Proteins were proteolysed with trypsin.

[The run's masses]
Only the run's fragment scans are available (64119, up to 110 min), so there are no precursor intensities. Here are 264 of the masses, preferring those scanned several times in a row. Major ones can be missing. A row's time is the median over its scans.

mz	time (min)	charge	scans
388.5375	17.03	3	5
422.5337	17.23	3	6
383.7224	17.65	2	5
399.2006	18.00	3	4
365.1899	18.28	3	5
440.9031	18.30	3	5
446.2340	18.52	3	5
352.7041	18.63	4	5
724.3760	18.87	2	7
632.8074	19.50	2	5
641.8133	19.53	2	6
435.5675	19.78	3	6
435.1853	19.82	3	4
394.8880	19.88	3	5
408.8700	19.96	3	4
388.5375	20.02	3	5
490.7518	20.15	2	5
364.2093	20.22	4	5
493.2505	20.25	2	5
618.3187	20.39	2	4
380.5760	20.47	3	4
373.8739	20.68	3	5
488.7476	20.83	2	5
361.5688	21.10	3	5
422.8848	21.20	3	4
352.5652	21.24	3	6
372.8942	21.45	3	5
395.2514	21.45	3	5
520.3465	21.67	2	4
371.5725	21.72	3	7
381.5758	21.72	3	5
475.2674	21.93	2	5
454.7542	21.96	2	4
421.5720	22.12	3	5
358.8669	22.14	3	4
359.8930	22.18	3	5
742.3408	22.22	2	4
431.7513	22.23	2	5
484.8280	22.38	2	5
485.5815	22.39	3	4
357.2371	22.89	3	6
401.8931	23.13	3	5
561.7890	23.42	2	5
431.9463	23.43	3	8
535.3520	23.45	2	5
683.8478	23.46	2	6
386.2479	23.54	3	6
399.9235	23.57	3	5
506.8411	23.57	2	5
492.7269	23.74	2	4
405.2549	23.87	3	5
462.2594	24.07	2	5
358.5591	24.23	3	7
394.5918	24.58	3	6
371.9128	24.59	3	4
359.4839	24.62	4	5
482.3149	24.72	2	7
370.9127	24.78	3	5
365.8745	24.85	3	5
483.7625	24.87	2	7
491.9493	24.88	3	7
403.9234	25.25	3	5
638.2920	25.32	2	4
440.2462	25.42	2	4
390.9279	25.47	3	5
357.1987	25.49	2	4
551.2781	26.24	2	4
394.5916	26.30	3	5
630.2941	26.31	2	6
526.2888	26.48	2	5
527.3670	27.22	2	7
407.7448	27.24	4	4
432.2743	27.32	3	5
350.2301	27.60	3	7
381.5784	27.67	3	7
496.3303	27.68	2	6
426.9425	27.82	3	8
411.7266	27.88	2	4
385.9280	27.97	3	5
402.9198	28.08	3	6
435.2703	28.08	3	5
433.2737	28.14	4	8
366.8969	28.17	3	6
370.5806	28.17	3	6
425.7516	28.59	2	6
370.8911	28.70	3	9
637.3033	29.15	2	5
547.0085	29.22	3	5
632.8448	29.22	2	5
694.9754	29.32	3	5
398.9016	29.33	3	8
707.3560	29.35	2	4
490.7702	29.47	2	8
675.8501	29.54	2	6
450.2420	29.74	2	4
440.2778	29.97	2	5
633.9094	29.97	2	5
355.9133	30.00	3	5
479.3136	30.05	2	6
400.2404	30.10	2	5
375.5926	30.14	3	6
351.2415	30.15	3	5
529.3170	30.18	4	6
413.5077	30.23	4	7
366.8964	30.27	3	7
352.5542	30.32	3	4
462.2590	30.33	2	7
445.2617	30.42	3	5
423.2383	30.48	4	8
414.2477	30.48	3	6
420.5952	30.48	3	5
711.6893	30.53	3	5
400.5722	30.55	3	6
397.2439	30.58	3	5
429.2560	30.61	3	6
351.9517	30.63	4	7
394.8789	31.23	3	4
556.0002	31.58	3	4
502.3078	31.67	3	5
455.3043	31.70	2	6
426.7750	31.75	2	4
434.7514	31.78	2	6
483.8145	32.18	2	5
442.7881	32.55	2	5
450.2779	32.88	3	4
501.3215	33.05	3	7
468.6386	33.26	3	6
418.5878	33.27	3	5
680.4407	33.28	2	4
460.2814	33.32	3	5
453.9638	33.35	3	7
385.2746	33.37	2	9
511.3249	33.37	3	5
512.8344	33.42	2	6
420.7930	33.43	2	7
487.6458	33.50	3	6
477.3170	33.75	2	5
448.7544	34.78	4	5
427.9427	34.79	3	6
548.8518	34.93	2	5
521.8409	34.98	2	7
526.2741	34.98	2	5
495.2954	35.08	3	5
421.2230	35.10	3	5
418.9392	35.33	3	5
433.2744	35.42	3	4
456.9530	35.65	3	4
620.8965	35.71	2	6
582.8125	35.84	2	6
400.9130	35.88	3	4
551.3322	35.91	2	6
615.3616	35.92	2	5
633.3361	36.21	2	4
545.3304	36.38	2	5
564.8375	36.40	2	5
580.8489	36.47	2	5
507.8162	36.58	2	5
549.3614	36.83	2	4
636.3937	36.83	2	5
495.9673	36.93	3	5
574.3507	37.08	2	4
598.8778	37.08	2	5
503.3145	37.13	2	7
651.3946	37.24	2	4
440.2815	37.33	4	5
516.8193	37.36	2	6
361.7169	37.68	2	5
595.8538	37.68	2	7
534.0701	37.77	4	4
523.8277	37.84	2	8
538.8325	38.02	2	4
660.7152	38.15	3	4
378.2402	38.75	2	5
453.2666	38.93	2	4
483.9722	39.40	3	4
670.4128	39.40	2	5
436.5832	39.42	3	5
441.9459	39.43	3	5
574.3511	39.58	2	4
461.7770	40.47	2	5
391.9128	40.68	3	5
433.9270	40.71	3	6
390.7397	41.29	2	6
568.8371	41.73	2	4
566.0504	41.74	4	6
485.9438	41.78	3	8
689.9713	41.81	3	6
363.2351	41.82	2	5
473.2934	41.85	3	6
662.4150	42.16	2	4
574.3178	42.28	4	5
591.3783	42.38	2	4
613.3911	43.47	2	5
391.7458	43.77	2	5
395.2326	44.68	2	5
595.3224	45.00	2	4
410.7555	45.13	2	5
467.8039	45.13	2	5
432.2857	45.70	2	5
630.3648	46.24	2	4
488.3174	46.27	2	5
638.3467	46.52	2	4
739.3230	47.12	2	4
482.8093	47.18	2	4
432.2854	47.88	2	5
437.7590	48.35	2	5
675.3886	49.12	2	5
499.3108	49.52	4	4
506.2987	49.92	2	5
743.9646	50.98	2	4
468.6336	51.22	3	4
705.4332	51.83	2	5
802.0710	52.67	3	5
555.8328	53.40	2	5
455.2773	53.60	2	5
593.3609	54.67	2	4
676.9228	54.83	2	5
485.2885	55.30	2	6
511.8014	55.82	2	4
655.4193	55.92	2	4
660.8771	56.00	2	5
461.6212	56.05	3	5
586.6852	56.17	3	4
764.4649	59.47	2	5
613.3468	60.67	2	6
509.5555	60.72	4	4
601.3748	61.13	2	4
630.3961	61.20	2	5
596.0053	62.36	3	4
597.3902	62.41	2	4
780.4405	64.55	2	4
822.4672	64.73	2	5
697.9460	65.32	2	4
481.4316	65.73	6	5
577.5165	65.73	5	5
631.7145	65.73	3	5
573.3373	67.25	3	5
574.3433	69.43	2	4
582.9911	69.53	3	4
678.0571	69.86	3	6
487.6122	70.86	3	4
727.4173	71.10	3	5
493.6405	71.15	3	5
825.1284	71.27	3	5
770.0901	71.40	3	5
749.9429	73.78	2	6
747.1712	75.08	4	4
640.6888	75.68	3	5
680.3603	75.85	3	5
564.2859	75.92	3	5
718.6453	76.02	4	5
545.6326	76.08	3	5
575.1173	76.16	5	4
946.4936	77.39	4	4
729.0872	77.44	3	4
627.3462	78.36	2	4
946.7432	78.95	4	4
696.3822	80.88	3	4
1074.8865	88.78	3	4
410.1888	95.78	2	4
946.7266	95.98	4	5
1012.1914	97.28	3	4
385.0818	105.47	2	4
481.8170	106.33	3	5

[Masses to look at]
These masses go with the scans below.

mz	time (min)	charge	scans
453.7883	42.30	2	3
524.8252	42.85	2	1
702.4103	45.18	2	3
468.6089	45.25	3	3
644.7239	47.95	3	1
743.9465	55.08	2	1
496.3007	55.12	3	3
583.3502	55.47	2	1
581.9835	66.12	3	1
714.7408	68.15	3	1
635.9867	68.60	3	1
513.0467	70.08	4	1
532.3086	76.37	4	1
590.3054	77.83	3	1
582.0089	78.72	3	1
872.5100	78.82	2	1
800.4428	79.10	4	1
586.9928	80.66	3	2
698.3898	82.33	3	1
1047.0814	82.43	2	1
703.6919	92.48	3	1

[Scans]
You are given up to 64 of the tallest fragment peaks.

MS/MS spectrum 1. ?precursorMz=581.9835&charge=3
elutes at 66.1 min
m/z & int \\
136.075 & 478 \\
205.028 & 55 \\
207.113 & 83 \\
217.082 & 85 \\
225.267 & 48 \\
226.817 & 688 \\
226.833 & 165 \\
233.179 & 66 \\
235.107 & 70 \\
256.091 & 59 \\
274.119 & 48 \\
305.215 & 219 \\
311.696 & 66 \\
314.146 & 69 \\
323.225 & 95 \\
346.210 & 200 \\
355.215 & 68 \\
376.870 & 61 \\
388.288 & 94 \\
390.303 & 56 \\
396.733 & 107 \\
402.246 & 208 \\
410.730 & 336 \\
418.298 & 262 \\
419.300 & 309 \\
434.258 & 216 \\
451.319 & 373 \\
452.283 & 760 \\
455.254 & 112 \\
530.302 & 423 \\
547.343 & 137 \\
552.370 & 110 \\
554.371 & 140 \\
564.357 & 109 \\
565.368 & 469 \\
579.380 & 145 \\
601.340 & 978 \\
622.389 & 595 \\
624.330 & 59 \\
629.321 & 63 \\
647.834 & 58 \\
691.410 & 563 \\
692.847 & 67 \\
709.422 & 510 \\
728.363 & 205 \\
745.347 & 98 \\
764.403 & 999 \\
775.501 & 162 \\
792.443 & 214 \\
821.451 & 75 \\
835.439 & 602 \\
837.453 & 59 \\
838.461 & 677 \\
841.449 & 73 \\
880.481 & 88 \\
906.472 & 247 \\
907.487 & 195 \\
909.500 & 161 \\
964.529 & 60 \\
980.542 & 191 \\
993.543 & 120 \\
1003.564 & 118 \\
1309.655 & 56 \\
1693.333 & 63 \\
Peak annotations: y3 402.246, y4 530.302, y5 601.340, y6 764.403, y7 835.439, y8 906.472, b1 452.283, b2 565.368, b3 622.389, b4 709.422, b5 838.461, b6 909.500, b7 980.542, b4-18 691.410, int AY-28 207.113, int SE 217.082, int AY 235.107, int AQN 314.146, imm. Y 136.075, whole tag 305.215
Likeliest peptide: (tmtpro)-FIGSEAAYAQNIR, 0.99

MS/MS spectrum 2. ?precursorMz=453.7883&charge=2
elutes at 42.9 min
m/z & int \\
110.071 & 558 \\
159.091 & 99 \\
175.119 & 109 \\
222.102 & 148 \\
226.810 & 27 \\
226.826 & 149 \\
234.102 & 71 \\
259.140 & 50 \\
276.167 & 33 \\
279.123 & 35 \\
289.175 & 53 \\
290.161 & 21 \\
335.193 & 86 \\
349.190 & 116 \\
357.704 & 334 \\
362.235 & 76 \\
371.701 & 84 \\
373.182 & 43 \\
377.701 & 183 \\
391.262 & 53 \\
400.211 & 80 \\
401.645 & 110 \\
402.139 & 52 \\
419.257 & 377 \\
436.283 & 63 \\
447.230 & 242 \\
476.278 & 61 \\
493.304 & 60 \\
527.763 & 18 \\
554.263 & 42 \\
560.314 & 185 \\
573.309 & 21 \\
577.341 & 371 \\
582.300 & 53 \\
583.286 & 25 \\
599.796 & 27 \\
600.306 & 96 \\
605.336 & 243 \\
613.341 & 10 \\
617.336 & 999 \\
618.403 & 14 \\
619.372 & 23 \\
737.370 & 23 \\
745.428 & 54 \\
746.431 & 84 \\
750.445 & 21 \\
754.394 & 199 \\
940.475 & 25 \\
Peak annotations: nothing assigned
Likeliest peptide: no confident match
Part of the spectrum fits: (tmtpro)-GGWHGLGNTR (3+, m/z 453.58): y1 175.119, y2 276.167, b2 419.257, y4 447.230, y5 560.314, b3 605.336, y6 617.336, y7 754.394, y8 940.475

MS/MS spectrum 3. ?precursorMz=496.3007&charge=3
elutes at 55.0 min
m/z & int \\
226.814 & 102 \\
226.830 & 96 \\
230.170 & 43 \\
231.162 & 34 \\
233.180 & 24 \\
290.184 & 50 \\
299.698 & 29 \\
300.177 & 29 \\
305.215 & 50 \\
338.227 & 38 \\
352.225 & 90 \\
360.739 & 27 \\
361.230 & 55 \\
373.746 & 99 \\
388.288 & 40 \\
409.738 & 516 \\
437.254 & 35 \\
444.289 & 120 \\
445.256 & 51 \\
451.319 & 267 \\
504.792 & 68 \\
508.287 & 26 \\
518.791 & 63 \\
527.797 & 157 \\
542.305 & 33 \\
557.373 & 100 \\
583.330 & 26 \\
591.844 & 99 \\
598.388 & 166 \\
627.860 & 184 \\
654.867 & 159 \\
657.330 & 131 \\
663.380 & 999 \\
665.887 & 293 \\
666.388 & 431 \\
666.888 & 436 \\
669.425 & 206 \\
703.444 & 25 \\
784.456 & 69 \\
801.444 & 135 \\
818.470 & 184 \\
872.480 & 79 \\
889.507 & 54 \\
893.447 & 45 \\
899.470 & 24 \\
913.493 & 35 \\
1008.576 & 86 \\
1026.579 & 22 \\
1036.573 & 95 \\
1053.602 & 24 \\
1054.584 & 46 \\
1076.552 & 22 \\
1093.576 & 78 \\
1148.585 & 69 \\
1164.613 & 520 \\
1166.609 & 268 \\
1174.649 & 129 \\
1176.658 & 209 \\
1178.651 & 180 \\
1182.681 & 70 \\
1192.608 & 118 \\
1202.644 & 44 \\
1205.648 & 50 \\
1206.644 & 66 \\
Peak annotations: y1 451.319, y2 598.388, y2^2+ 299.698, y3 669.425, y4 784.456, y5 913.493, y6 1026.579, b1^2+ 231.162, b3 703.444, b3^2+ 352.225, b4 818.470, b4^2+ 409.738, b5 889.507, b5^2+ 445.256, b6 1036.573, b6^2+ 518.791, y6-18 1008.576, y6-18^2+ 504.792, b2-17 557.373, b4-17 801.444, b5-17 872.480, whole tag 305.215
Likeliest peptide: (tmtpro)-RIEDAFK(tmtpro), 0.99

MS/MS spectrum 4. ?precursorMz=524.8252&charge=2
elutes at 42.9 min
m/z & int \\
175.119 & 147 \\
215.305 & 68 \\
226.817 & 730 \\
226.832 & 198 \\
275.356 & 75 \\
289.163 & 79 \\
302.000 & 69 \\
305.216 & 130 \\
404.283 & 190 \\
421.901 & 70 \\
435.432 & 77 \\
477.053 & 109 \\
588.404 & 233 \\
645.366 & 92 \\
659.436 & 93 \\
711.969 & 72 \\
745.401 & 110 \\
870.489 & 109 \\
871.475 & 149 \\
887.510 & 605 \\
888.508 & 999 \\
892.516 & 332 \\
Peak annotations: y1 175.119, y2 289.163, y6 645.366, b1 404.283, b3 588.404, b4 659.436, whole tag 305.216
Likeliest peptide: (tmtpro)-VIAATNR, 0.75; or (tmtpro)-VLAATNR, 0.05; or none of these, 0.20
Mass alone cannot separate the I and L versions.

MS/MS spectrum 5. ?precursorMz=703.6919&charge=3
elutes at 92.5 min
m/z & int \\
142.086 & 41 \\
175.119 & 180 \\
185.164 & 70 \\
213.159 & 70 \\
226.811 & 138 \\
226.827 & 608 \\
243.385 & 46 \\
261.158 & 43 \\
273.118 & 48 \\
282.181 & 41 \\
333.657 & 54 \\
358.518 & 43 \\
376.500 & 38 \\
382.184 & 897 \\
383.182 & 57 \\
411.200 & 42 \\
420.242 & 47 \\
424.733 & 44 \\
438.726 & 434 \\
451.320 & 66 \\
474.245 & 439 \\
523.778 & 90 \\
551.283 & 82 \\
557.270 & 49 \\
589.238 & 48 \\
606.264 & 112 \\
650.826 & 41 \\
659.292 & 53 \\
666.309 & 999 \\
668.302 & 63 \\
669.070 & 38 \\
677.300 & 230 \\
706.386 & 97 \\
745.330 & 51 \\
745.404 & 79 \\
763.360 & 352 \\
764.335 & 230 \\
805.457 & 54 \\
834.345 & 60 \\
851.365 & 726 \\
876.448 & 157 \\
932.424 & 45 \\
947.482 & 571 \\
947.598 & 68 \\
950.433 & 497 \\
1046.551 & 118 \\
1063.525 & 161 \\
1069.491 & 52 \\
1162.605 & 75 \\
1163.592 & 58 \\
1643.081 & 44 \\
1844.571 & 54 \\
Peak annotations: y1 175.119, y5 606.264, y6 677.300, y7 764.335, y8 851.365, y9 950.433, y10 1063.525, b1 420.242, b2 551.283, b3 666.309, b4 763.360, b5 876.448, b6 947.482, b7 1046.551, y2-17 273.118, y5-17 589.238, y6-18 659.292, y8-17 834.345, y9-18 932.424, int VL-28 185.164, int VL 213.159, int PLA 282.181
Likeliest peptide: (tmtpro)-DMDPLAVLVSSANAMDR, 0.99

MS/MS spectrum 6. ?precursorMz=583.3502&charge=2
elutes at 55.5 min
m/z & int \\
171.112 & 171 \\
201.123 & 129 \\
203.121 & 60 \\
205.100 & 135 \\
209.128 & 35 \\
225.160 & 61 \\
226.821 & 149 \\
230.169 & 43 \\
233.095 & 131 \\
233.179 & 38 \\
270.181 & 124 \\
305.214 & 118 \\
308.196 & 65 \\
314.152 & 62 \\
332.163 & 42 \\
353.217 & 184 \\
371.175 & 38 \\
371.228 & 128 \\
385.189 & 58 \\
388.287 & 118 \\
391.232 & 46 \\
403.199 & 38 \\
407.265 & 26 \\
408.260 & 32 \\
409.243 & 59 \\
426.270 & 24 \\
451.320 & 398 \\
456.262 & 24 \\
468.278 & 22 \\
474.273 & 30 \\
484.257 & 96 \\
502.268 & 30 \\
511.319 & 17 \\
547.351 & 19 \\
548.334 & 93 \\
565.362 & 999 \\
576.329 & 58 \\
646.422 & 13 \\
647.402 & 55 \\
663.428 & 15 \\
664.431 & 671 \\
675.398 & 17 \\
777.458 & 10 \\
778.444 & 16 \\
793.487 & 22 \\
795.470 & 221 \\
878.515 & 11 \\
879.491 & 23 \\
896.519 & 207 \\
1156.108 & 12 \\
Peak annotations: y1 451.320, y2 565.362, y3 664.431, y4 795.470, y5 896.519, b2 171.112, b3 270.181, b4 371.228, b5 502.268, y2-18 547.351, y2-17 548.334, y3-18 646.422, y3-17 647.402, y4-18 777.458, y4-17 778.444, y5-18 878.515, y5-17 879.491, b4-18 353.217, b5-18 484.257, a5 474.273, int VT 201.123, int TM-28 205.100, int TM 233.095, int VTM-18 314.152, int VTM 332.163, whole tag 305.214
Likeliest peptide: GLVTMVNK(tmtpro), 0.99

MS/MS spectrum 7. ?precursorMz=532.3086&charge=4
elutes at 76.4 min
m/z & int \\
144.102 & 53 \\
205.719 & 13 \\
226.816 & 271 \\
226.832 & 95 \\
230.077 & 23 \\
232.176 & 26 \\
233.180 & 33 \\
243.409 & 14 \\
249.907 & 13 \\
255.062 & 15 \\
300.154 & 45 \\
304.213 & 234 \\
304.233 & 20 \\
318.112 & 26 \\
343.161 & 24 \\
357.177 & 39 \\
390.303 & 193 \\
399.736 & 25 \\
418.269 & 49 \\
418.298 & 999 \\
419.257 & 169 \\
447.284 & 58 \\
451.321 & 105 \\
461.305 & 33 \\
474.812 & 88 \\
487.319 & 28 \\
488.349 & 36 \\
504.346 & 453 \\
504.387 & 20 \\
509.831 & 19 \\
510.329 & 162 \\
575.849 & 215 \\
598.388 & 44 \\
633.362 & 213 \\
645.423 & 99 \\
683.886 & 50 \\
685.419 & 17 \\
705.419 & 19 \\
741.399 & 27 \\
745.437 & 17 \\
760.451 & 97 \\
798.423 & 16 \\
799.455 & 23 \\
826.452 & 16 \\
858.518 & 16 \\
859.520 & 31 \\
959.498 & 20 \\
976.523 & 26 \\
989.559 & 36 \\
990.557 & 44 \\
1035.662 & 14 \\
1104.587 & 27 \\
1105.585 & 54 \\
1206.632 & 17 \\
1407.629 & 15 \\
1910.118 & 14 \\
Peak annotations: y2^2+ 304.213, y4^2+ 418.269, y5^2+ 474.812, y6^2+ 510.329, y7^2+ 575.849, y8^2+ 633.362, y9^2+ 683.886, y10^2+ 741.399, y11^2+ 798.423, b1 418.298, b3 645.423, b4 760.451, b6 976.523, y3-17 705.419, b6-17 959.498, a1 390.303, int ND 230.077, int DMA 318.112, int LND 343.161
Likeliest peptide: (tmtpro)-LLNDTDMAIIDK(tmtpro)R, 0.99

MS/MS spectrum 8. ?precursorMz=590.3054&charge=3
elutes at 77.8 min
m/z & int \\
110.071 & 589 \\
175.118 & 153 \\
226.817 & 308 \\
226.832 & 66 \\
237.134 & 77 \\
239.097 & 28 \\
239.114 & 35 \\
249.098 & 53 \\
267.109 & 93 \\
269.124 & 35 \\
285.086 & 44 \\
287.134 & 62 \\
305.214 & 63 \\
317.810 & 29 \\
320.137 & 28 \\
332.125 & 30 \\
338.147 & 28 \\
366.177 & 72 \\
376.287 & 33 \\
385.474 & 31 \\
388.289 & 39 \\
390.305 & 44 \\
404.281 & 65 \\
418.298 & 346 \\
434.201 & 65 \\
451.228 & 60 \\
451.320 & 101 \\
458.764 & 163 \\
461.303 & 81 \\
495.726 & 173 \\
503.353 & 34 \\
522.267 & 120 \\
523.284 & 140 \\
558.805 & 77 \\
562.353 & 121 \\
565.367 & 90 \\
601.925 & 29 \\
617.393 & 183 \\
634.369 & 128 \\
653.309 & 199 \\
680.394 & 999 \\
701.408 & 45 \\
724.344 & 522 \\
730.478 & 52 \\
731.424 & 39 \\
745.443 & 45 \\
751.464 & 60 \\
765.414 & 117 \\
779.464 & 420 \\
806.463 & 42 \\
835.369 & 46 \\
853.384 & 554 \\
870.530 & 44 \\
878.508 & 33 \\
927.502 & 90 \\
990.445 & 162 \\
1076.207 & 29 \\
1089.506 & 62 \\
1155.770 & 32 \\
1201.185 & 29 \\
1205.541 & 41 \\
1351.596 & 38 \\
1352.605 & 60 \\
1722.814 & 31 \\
Peak annotations: y1 175.118, y3 451.228, y4 522.267, y5 653.309, y6 724.344, y7 853.384, y8 990.445, y8^2+ 495.726, y9 1089.506, y11 1351.596, b1 418.298, b2 565.367, b3 680.394, b4 779.464, b5^2+ 458.764, b6^2+ 523.284, b7^2+ 558.805, y2-17 287.134, y3-17 434.201, y7-18 835.369, a1 390.305, a4 751.464, int VH 237.134, int HE-28 239.114, int HE-18 249.098, int HE 267.109, int HEA-18 320.137, int EAM 332.125, int HEA 338.147, int VHE 366.177, imm. H 110.071, whole tag 305.214, y11 isotope 1352.605
Likeliest peptide: (tmtpro)-LFDVHEAMAFER, 0.99

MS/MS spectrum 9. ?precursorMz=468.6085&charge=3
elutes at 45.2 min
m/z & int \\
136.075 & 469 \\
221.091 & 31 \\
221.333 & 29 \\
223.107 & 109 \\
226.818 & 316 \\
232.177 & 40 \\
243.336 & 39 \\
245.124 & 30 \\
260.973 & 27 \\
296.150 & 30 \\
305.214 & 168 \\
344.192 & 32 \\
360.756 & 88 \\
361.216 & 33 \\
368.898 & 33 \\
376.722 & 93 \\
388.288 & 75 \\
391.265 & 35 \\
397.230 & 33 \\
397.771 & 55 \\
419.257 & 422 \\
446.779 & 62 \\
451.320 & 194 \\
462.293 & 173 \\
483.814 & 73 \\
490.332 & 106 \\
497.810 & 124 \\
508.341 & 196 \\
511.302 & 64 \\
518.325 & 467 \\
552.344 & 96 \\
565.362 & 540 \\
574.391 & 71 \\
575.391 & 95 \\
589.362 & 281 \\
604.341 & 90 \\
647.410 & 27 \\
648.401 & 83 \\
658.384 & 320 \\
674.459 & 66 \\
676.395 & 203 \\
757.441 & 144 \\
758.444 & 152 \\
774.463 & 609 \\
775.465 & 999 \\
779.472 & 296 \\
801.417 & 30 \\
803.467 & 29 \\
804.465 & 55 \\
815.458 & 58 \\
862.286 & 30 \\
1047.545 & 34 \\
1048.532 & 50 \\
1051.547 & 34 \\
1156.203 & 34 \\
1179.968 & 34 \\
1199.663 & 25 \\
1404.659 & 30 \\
Peak annotations: y1 451.320, y2 508.341, y3 565.362, y5 815.458, b1 419.257, b2 518.325, b3 589.362, b4 676.395, b4-18 658.384, a1 391.265, a2 490.332, a4 648.401, int YG 221.091, imm. Y 136.075, whole tag 305.214
Likeliest peptide: (tmtpro)-NVASYGGK(tmtpro), 0.99

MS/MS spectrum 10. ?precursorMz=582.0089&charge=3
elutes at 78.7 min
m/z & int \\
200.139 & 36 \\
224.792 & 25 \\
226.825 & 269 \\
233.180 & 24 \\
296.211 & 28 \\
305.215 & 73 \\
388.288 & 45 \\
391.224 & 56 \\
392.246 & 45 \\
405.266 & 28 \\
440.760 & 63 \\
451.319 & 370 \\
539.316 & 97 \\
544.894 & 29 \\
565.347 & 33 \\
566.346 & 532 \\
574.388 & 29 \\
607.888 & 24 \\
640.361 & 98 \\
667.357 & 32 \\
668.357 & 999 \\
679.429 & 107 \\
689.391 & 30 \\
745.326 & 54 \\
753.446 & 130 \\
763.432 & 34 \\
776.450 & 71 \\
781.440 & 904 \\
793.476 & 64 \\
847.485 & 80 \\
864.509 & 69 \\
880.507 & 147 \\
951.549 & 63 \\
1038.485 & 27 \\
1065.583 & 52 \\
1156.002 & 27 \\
Peak annotations: y1 451.319, y2 566.346, y3 679.429, y4 793.476, y5 864.509, b1 392.246, b2 539.316, b3 668.357, b4 781.440, b5 880.507, b6 951.549, b7 1065.583, y4-17 776.450, y5-17 847.485, b4-18 763.432, a3 640.361, a4 753.446, whole tag 305.215
Likeliest peptide: (tmtpro)-SFEIVANLDK(tmtpro), 0.99

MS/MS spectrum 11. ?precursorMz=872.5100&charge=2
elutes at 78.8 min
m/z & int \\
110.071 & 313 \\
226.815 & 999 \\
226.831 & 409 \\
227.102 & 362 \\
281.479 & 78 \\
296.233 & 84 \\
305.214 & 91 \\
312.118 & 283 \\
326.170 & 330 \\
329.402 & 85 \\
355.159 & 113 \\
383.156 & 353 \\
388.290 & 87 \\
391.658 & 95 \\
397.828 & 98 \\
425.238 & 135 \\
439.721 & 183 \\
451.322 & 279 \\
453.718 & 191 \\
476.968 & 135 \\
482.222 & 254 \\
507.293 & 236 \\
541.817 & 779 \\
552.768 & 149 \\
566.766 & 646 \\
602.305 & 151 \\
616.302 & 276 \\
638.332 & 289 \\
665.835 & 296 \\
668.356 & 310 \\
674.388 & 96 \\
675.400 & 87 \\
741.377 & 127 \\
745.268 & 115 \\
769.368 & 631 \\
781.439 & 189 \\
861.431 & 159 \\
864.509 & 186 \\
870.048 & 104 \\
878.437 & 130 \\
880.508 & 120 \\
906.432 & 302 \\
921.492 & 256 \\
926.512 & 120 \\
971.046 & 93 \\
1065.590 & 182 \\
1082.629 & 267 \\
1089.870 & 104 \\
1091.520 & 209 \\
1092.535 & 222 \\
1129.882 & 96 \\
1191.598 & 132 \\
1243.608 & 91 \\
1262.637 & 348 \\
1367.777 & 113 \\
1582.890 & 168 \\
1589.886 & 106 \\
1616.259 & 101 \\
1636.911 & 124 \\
Same neutral mass as scan 10, at another charge and at about the same time. Recurring here: scan 10's b3, b4, b5, b7, y1 and y5.
Peak annotations: y1 451.322, y5 864.509, b3 668.356, b4 781.439, b5 880.508, b7 1065.590, whole tag 305.214
Likeliest peptide: (tmtpro)-SFEIVANLDK(tmtpro), 0.90
Probable co-eluting peptide: (tmtpro)-AMMMHPEVVLYDEPTAGLDPYNTK(tmtpro)R (4+, m/z 872.45): b2 507.293, b3 638.332, b4 769.368, b5 906.432, y6 1082.629

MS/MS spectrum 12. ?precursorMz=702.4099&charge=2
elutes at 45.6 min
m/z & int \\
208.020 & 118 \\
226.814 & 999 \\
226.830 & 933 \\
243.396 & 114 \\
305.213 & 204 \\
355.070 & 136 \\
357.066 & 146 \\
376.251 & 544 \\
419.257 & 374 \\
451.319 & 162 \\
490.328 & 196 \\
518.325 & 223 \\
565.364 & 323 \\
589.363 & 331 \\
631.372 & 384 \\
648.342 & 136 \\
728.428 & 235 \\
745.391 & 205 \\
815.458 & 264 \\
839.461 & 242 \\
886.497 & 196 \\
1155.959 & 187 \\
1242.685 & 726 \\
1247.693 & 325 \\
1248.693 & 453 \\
Same neutral mass as scan 9, at another charge and at about the same time. The peaks in common include that scan's b1, b2, b3, y1, y3 and y5.
Peak annotations: y1 451.319, y3 565.364, y4 728.428, y5 815.458, y6 886.497, b1 419.257, b2 518.325, b3 589.363, b5 839.461, a2 490.328, whole tag 305.213
Likeliest peptide: (tmtpro)-NVASYGGK(tmtpro), 0.99

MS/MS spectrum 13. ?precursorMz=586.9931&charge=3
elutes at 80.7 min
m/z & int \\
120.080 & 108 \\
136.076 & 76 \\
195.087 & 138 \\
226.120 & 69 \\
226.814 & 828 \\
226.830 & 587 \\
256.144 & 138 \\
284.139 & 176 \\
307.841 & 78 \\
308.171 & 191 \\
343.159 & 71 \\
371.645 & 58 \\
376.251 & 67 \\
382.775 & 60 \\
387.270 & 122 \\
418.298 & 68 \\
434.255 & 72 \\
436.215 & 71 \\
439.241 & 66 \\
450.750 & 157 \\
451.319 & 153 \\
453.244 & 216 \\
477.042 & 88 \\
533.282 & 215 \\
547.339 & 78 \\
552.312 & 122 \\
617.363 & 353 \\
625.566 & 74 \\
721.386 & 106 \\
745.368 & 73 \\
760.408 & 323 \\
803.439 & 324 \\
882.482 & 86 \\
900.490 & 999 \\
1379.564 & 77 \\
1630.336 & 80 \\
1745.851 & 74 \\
Peak annotations: nothing assigned
Likeliest peptide: none found

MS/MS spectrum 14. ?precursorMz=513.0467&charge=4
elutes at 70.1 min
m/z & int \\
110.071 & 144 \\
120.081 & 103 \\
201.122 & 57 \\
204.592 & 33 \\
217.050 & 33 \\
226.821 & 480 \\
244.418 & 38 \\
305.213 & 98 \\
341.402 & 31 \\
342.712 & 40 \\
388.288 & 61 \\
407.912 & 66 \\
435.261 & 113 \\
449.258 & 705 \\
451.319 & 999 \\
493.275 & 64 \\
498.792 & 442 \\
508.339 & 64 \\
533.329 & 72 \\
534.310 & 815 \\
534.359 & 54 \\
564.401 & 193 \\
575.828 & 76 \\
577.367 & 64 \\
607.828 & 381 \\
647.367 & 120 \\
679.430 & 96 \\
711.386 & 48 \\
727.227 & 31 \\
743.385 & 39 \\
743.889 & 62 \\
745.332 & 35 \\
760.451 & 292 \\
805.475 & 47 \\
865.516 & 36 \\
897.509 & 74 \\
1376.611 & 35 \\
Peak annotations: y1 451.319, y2 564.401, y3 679.430, b2 533.329, b3 647.367, b4 760.451, b5 897.509, b5^2+ 449.258, b6^2+ 498.792, b7^2+ 534.310, b8^2+ 607.828, b11^2+ 743.385, imm. H 110.071, whole tag 305.213, b11^2+ isotope 743.889
Likeliest peptide: (tmtpro)-LDNLHVAM(ox)VGDLK(tmtpro), 0.99

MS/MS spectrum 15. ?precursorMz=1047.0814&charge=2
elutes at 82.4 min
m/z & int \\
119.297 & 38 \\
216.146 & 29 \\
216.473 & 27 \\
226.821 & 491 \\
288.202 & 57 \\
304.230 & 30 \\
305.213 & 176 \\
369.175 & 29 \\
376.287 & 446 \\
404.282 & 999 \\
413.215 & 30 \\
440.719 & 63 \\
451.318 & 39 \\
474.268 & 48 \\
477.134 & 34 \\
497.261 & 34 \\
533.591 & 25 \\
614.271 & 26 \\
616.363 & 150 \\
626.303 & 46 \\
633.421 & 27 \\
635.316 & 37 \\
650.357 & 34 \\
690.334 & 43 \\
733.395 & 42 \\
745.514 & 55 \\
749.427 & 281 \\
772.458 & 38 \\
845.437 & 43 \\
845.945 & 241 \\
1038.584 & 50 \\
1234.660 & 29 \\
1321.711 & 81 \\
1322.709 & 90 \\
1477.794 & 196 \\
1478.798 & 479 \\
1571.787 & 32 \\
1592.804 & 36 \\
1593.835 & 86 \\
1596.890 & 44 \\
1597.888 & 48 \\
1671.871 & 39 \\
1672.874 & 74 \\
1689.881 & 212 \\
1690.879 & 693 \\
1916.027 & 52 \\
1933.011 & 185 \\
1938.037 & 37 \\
Peak annotations: y5 650.357, y6 749.427, y11 1234.660, y12 1321.711, y14 1477.794, y15 1592.804, y16 1689.881, y16^2+ 845.437, b1 404.282, b3 616.363, b5 772.458, y16-18 1671.871, y16-17 1672.874, a1 376.287, parent-17^2+ 1038.584, int PN(deam)GV 369.175, int VQVF 474.268, whole tag 305.213, y12 isotope 1322.709
Likeliest peptide: (tmtpro)-VPN(deam)GVSGTVIDVQVFTR, 0.85; or none of these, 0.15

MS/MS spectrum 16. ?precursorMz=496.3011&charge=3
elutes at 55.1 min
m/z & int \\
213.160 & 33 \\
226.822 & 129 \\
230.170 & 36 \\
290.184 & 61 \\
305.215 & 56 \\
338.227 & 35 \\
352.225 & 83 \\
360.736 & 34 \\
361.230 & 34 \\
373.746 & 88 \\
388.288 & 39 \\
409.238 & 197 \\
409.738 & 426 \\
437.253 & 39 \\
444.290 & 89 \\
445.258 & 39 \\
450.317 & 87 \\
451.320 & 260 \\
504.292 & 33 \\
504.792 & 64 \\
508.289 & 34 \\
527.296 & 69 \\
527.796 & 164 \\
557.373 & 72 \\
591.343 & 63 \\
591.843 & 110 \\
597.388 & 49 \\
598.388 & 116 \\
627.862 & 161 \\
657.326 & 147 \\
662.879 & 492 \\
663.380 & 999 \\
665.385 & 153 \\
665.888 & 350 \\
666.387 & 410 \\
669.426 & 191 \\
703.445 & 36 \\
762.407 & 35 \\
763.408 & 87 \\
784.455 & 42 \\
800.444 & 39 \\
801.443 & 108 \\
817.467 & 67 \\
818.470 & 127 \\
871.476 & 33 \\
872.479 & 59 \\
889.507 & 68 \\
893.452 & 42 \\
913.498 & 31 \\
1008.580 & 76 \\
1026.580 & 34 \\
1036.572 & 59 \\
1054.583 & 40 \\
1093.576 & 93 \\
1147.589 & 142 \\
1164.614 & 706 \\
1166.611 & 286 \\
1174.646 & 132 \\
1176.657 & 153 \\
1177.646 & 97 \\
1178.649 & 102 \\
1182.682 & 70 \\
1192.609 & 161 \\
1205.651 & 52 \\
Same precursor as scan 3 and at about the same time. Recurring here: scan 3's b5^2+, b6, y1, y2, y3, y4, y5 and y6.
Peak annotations: y1 451.320, y2 598.388, y3 669.426, y4 784.455, y5 913.498, y6 1026.580, b3 703.445, b3^2+ 352.225, b4 818.470, b4^2+ 409.738, b5 889.507, b5^2+ 445.258, b6 1036.572, y6-18^2+ 504.792, b2-17 557.373, b4-17 801.443, b5-17 872.479, a6 1008.580, whole tag 305.215
Likeliest peptide: (tmtpro)-RIEDAFK(tmtpro), 0.99

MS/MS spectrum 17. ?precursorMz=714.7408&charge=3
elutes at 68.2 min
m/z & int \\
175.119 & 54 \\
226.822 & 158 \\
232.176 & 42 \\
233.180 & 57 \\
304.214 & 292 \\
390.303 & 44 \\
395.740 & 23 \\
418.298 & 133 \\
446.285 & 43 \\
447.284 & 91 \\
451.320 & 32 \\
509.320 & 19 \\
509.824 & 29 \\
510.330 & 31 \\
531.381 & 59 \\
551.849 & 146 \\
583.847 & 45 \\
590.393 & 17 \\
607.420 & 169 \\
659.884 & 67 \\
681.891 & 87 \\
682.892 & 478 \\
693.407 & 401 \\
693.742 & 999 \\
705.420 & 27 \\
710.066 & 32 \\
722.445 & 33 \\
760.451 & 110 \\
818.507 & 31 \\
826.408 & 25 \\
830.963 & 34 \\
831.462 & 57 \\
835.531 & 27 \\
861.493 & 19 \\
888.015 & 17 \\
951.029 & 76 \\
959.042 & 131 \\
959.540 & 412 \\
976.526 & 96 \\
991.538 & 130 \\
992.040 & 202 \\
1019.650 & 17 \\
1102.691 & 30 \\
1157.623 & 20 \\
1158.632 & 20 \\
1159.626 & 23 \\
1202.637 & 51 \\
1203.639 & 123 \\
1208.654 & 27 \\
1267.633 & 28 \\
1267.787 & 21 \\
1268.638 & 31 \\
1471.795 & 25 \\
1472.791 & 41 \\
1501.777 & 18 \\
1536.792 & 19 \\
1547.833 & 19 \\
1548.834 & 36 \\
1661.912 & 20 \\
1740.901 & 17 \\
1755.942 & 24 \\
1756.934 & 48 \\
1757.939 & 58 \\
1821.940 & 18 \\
Relative to scan 7, the neutral mass is about 16.00 Da heavier. The peaks in common include scan 7's b1, b4, b6, y2^2+ and y6^2+. Shifted by that mass, divided by the ion's charge: that scan's y7^2+ to 583.847.
Peak annotations: y1 175.119, y2 607.420, y2^2+ 304.214, y3 722.445, y4 835.531, y6 1019.650, y6^2+ 510.330, y7^2+ 583.847, b1 418.298, b2 531.381, b4 760.451, b5 861.493, b6 976.526, y2-17 590.393, y3-17 705.420, y4-17 818.507, y7-64 1102.691, y7-64^2+ 551.849, y11-64 1547.833, b11-64 1471.795, a1 390.303, parent-64^3+ 693.407, b11-64 isotope 1472.791
Likeliest peptide: (tmtpro)-LLNDTDM(ox)AIIDK(tmtpro)R, 0.99

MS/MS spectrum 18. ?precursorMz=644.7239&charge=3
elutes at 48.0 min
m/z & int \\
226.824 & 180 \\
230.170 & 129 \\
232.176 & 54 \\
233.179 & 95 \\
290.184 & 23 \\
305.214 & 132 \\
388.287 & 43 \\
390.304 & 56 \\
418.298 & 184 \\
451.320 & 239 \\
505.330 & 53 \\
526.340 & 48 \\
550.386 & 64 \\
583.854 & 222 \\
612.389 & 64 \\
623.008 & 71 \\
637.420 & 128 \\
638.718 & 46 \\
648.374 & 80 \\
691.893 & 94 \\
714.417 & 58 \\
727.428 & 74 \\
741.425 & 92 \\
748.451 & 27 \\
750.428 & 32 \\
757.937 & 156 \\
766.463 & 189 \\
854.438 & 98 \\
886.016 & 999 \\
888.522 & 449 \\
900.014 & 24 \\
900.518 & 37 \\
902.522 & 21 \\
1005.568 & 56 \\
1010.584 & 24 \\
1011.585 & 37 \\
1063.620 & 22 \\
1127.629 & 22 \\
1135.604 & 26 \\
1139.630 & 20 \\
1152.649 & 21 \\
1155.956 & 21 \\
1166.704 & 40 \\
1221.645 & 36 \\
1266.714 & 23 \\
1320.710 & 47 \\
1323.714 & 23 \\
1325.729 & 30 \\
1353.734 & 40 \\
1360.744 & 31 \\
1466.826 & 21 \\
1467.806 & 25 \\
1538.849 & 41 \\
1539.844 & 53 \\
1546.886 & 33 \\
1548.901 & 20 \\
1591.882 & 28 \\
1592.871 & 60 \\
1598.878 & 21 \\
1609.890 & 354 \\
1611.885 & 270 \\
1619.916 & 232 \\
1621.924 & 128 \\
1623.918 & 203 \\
Peak annotations: y1 451.320, y2 550.386, y3 637.420, y4 766.463, y7^2+ 714.417, y8^2+ 757.937, b1 418.298, b2 505.330, b4^2+ 526.340, b5 1166.704, b5^2+ 583.854, b6^2+ 648.374, b7^2+ 691.893, b8^2+ 741.425, y4-18 748.451, a1 390.304, parent-18^3+ 638.718, whole tag 305.214
Likeliest peptide: (tmtpro)-LSNK(tmtpro)DESVK(tmtpro), 0.99

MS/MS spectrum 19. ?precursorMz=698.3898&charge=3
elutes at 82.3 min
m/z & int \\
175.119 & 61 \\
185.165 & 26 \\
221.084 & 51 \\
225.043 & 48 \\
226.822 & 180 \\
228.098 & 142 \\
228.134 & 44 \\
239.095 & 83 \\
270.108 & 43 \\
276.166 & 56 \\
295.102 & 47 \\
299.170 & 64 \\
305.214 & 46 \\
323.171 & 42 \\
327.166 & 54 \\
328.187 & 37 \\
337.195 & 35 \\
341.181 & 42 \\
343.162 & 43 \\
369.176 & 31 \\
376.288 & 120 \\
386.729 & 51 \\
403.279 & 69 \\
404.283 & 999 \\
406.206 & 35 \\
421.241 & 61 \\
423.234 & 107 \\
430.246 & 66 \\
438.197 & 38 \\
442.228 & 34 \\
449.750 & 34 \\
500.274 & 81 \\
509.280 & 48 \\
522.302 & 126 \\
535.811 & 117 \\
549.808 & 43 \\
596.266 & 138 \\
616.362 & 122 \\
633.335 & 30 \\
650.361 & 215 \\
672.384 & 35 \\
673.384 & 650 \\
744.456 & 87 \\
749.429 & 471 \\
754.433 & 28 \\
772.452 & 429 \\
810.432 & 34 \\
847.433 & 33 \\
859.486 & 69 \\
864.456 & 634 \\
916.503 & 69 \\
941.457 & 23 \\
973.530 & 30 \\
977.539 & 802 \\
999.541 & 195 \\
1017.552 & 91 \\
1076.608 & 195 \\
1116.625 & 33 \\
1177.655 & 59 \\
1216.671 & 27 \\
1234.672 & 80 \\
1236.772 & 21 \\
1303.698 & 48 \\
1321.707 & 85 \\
The same neutral mass as scan 15, at another charge and at about the same time. The peaks in common include scan 15's b1, b3, b5, y5, y6, y11 and y12.
Peak annotations: y1 175.119, y2 276.166, y3 423.234, y4 522.302, y5 650.361, y6 749.429, y7 864.456, y8 977.539, y9 1076.608, y10 1177.655, y11 1234.672, y12 1321.707, b1 404.283, b3 616.362, b4 673.384, b5 772.452, b6 859.486, b7 916.503, b8 1017.552, b9 1116.625, y3-17 406.206, y5-17 633.335, y7-17 847.433, y11-18 1216.671, y12-18 1303.698, b8-18 999.541, a1 376.288, a5 744.456, int VQ 228.134, int PN(deam)G 270.108, int VID 328.187, int DVQ 343.162, int PN(deam)GV 369.176, int DVQV 442.228, whole tag 305.214
Likeliest peptide: (tmtpro)-VPN(deam)GVSGTVIDVQVFTR, 0.95

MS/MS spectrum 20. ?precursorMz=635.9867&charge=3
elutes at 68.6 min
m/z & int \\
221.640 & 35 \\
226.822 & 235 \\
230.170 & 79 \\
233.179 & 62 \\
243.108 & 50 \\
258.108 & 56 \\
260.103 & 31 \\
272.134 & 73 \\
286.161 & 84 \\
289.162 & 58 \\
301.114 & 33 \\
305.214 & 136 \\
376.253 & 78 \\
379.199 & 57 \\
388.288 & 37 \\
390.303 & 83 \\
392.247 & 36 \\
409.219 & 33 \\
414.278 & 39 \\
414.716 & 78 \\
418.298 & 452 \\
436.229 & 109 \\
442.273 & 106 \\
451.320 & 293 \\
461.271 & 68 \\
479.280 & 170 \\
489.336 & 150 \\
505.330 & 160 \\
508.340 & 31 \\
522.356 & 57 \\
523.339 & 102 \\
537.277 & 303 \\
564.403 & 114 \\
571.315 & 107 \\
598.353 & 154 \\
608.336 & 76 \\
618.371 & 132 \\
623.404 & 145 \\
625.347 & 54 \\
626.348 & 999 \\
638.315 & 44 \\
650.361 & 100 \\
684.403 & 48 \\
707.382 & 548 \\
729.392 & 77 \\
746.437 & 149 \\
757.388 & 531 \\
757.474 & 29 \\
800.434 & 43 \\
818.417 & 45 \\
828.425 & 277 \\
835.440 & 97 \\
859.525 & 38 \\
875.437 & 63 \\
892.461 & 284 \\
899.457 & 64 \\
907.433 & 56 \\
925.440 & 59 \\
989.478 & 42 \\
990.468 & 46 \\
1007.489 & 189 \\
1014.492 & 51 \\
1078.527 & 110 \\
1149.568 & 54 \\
Peak annotations: y2 289.162, y3 436.229, y4 537.277, y5 650.361, y6 707.382, y7 835.440, y8 892.461, y9 1007.489, y10 1078.527, y11 1149.568, b1 392.247, b2 479.280, b3 626.348, b4 757.388, b5 828.425, b6 899.457, b7 1014.492, y2-17 272.134, y7-17 818.417, y7-18^2+ 409.219, y8-17 875.437, y9-18 989.478, y9-17 990.468, b2-18 461.271, b3-18 608.336, a3 598.353, a4 729.392, a5 800.434, int GQG 243.108, int AAD 258.108, int DGQ 301.114, whole tag 305.214
Likeliest peptide: (tmtpro)-SSFMAADGQGLTFNR, 0.99

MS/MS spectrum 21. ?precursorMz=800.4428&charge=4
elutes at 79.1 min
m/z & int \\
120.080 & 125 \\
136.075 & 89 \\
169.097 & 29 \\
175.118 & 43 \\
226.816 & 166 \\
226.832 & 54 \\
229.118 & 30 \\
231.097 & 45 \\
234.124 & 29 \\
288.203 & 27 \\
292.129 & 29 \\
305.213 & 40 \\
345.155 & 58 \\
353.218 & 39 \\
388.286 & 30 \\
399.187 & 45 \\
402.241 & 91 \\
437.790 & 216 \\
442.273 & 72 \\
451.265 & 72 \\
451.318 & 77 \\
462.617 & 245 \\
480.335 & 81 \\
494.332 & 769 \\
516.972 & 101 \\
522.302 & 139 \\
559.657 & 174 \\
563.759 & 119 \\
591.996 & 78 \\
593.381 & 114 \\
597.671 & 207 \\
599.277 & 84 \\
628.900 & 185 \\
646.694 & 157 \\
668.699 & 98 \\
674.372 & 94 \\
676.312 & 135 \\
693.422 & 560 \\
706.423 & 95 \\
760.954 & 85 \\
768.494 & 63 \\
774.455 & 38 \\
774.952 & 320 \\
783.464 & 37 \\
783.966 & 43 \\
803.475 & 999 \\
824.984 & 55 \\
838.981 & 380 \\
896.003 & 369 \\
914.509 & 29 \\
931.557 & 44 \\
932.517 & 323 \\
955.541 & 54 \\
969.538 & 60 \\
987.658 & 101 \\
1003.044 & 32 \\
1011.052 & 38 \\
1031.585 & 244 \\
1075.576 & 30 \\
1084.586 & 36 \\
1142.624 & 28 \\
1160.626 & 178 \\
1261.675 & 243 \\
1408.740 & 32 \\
Peak annotations: y1 175.118, y2 288.203, y3 451.265, y4 522.302, y6 706.423, y7 803.475, y7^2+ 402.241, y8 932.517, y9 1031.585, y10 1160.626, y11 1261.675, y12 1408.740, b1 442.273, b2^2+ 437.790, b3 987.658, b3^2+ 494.332, b5^2+ 593.381, b6^2+ 628.900, b7^2+ 693.422, b7^3+ 462.617, b8^2+ 774.952, b8^3+ 516.972, b9^2+ 838.981, b9^3+ 559.657, b10^2+ 896.003, b10^3+ 597.671, b11^2+ 969.538, b11^3+ 646.694, b13^2+ 1084.586, y8-18 914.509, y10-18 1142.624, b12-18^2+ 1011.052, b13-18^2+ 1075.576, int PA 169.097, int EV 229.118, int TE 231.097, int YQ 292.129, int PALA 353.218, int PTAE 399.187, imm. F 120.080, imm. Y 136.075, whole tag 305.213
Likeliest peptide: (tmtpro)-HK(tmtpro)IPTAEYQNFTEVEPALAYLR, 0.99

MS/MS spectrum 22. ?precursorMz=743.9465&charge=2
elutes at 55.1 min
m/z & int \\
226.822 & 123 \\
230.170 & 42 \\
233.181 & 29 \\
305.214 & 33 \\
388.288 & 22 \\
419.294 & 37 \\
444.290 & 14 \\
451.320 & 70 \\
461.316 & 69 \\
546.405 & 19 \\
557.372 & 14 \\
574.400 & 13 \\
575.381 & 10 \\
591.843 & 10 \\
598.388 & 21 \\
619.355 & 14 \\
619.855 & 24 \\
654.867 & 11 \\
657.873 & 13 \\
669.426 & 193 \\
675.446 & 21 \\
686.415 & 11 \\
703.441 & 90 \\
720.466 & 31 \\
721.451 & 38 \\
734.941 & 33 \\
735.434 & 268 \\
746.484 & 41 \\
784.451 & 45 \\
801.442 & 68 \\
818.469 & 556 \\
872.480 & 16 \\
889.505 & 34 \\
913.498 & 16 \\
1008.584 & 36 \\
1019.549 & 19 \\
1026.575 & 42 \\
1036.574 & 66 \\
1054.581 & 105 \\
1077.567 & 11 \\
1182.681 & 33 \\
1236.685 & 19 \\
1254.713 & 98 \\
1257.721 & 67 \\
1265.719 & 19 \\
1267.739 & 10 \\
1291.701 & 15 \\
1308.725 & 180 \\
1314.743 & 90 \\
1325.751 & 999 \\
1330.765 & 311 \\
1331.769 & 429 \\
The same neutral mass as scan 3, in a different charge state and at about the same time. Recurring here: scan 3's b5, b6, y1, y2, y3, y4, y5 and y6.
Peak annotations: y1 451.320, y2 598.388, y3 669.426, y4 784.451, y5 913.498, y6 1026.575, b1 461.316, b2 574.400, b3 703.441, b4 818.469, b5 889.505, b6 1036.574, b2-17 557.372, b3-17 686.415, b4-17 801.442, b5-17 872.480, b6-17 1019.549, a2 546.405, a3 675.446, a6 1008.584, parent-18^2+ 734.941, parent-17^2+ 735.434, whole tag 305.214
Likeliest peptide: (tmtpro)-RIEDAFK(tmtpro), 0.99

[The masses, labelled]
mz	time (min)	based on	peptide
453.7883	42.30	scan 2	unlabelled
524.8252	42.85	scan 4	(tmtpro)-VIAATNR (uncertain)
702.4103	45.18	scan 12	(tmtpro)-NVASYGGK(tmtpro)
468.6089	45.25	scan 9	(tmtpro)-NVASYGGK(tmtpro)
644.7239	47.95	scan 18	(tmtpro)-LSNK(tmtpro)DESVK(tmtpro)
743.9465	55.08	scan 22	(tmtpro)-RIEDAFK(tmtpro)
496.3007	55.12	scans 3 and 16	(tmtpro)-RIEDAFK(tmtpro)
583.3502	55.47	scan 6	GLVTMVNK(tmtpro)
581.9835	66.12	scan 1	(tmtpro)-FIGSEAAYAQNIR
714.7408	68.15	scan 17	(tmtpro)-LLNDTDM(ox)AIIDK(tmtpro)R
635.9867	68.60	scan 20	(tmtpro)-SSFMAADGQGLTFNR
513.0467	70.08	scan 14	(tmtpro)-LDNLHVAM(ox)VGDLK(tmtpro)
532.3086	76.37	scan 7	(tmtpro)-LLNDTDMAIIDK(tmtpro)R
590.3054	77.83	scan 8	(tmtpro)-LFDVHEAMAFER
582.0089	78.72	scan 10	(tmtpro)-SFEIVANLDK(tmtpro)
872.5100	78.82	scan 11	(tmtpro)-SFEIVANLDK(tmtpro)
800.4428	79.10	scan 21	(tmtpro)-HK(tmtpro)IPTAEYQNFTEVEPALAYLR
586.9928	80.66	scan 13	unlabelled
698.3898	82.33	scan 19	(tmtpro)-VPN(deam)GVSGTVIDVQVFTR
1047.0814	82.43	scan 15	(tmtpro)-VPN(deam)GVSGTVIDVQVFTR
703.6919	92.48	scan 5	(tmtpro)-DMDPLAVLVSSANAMDR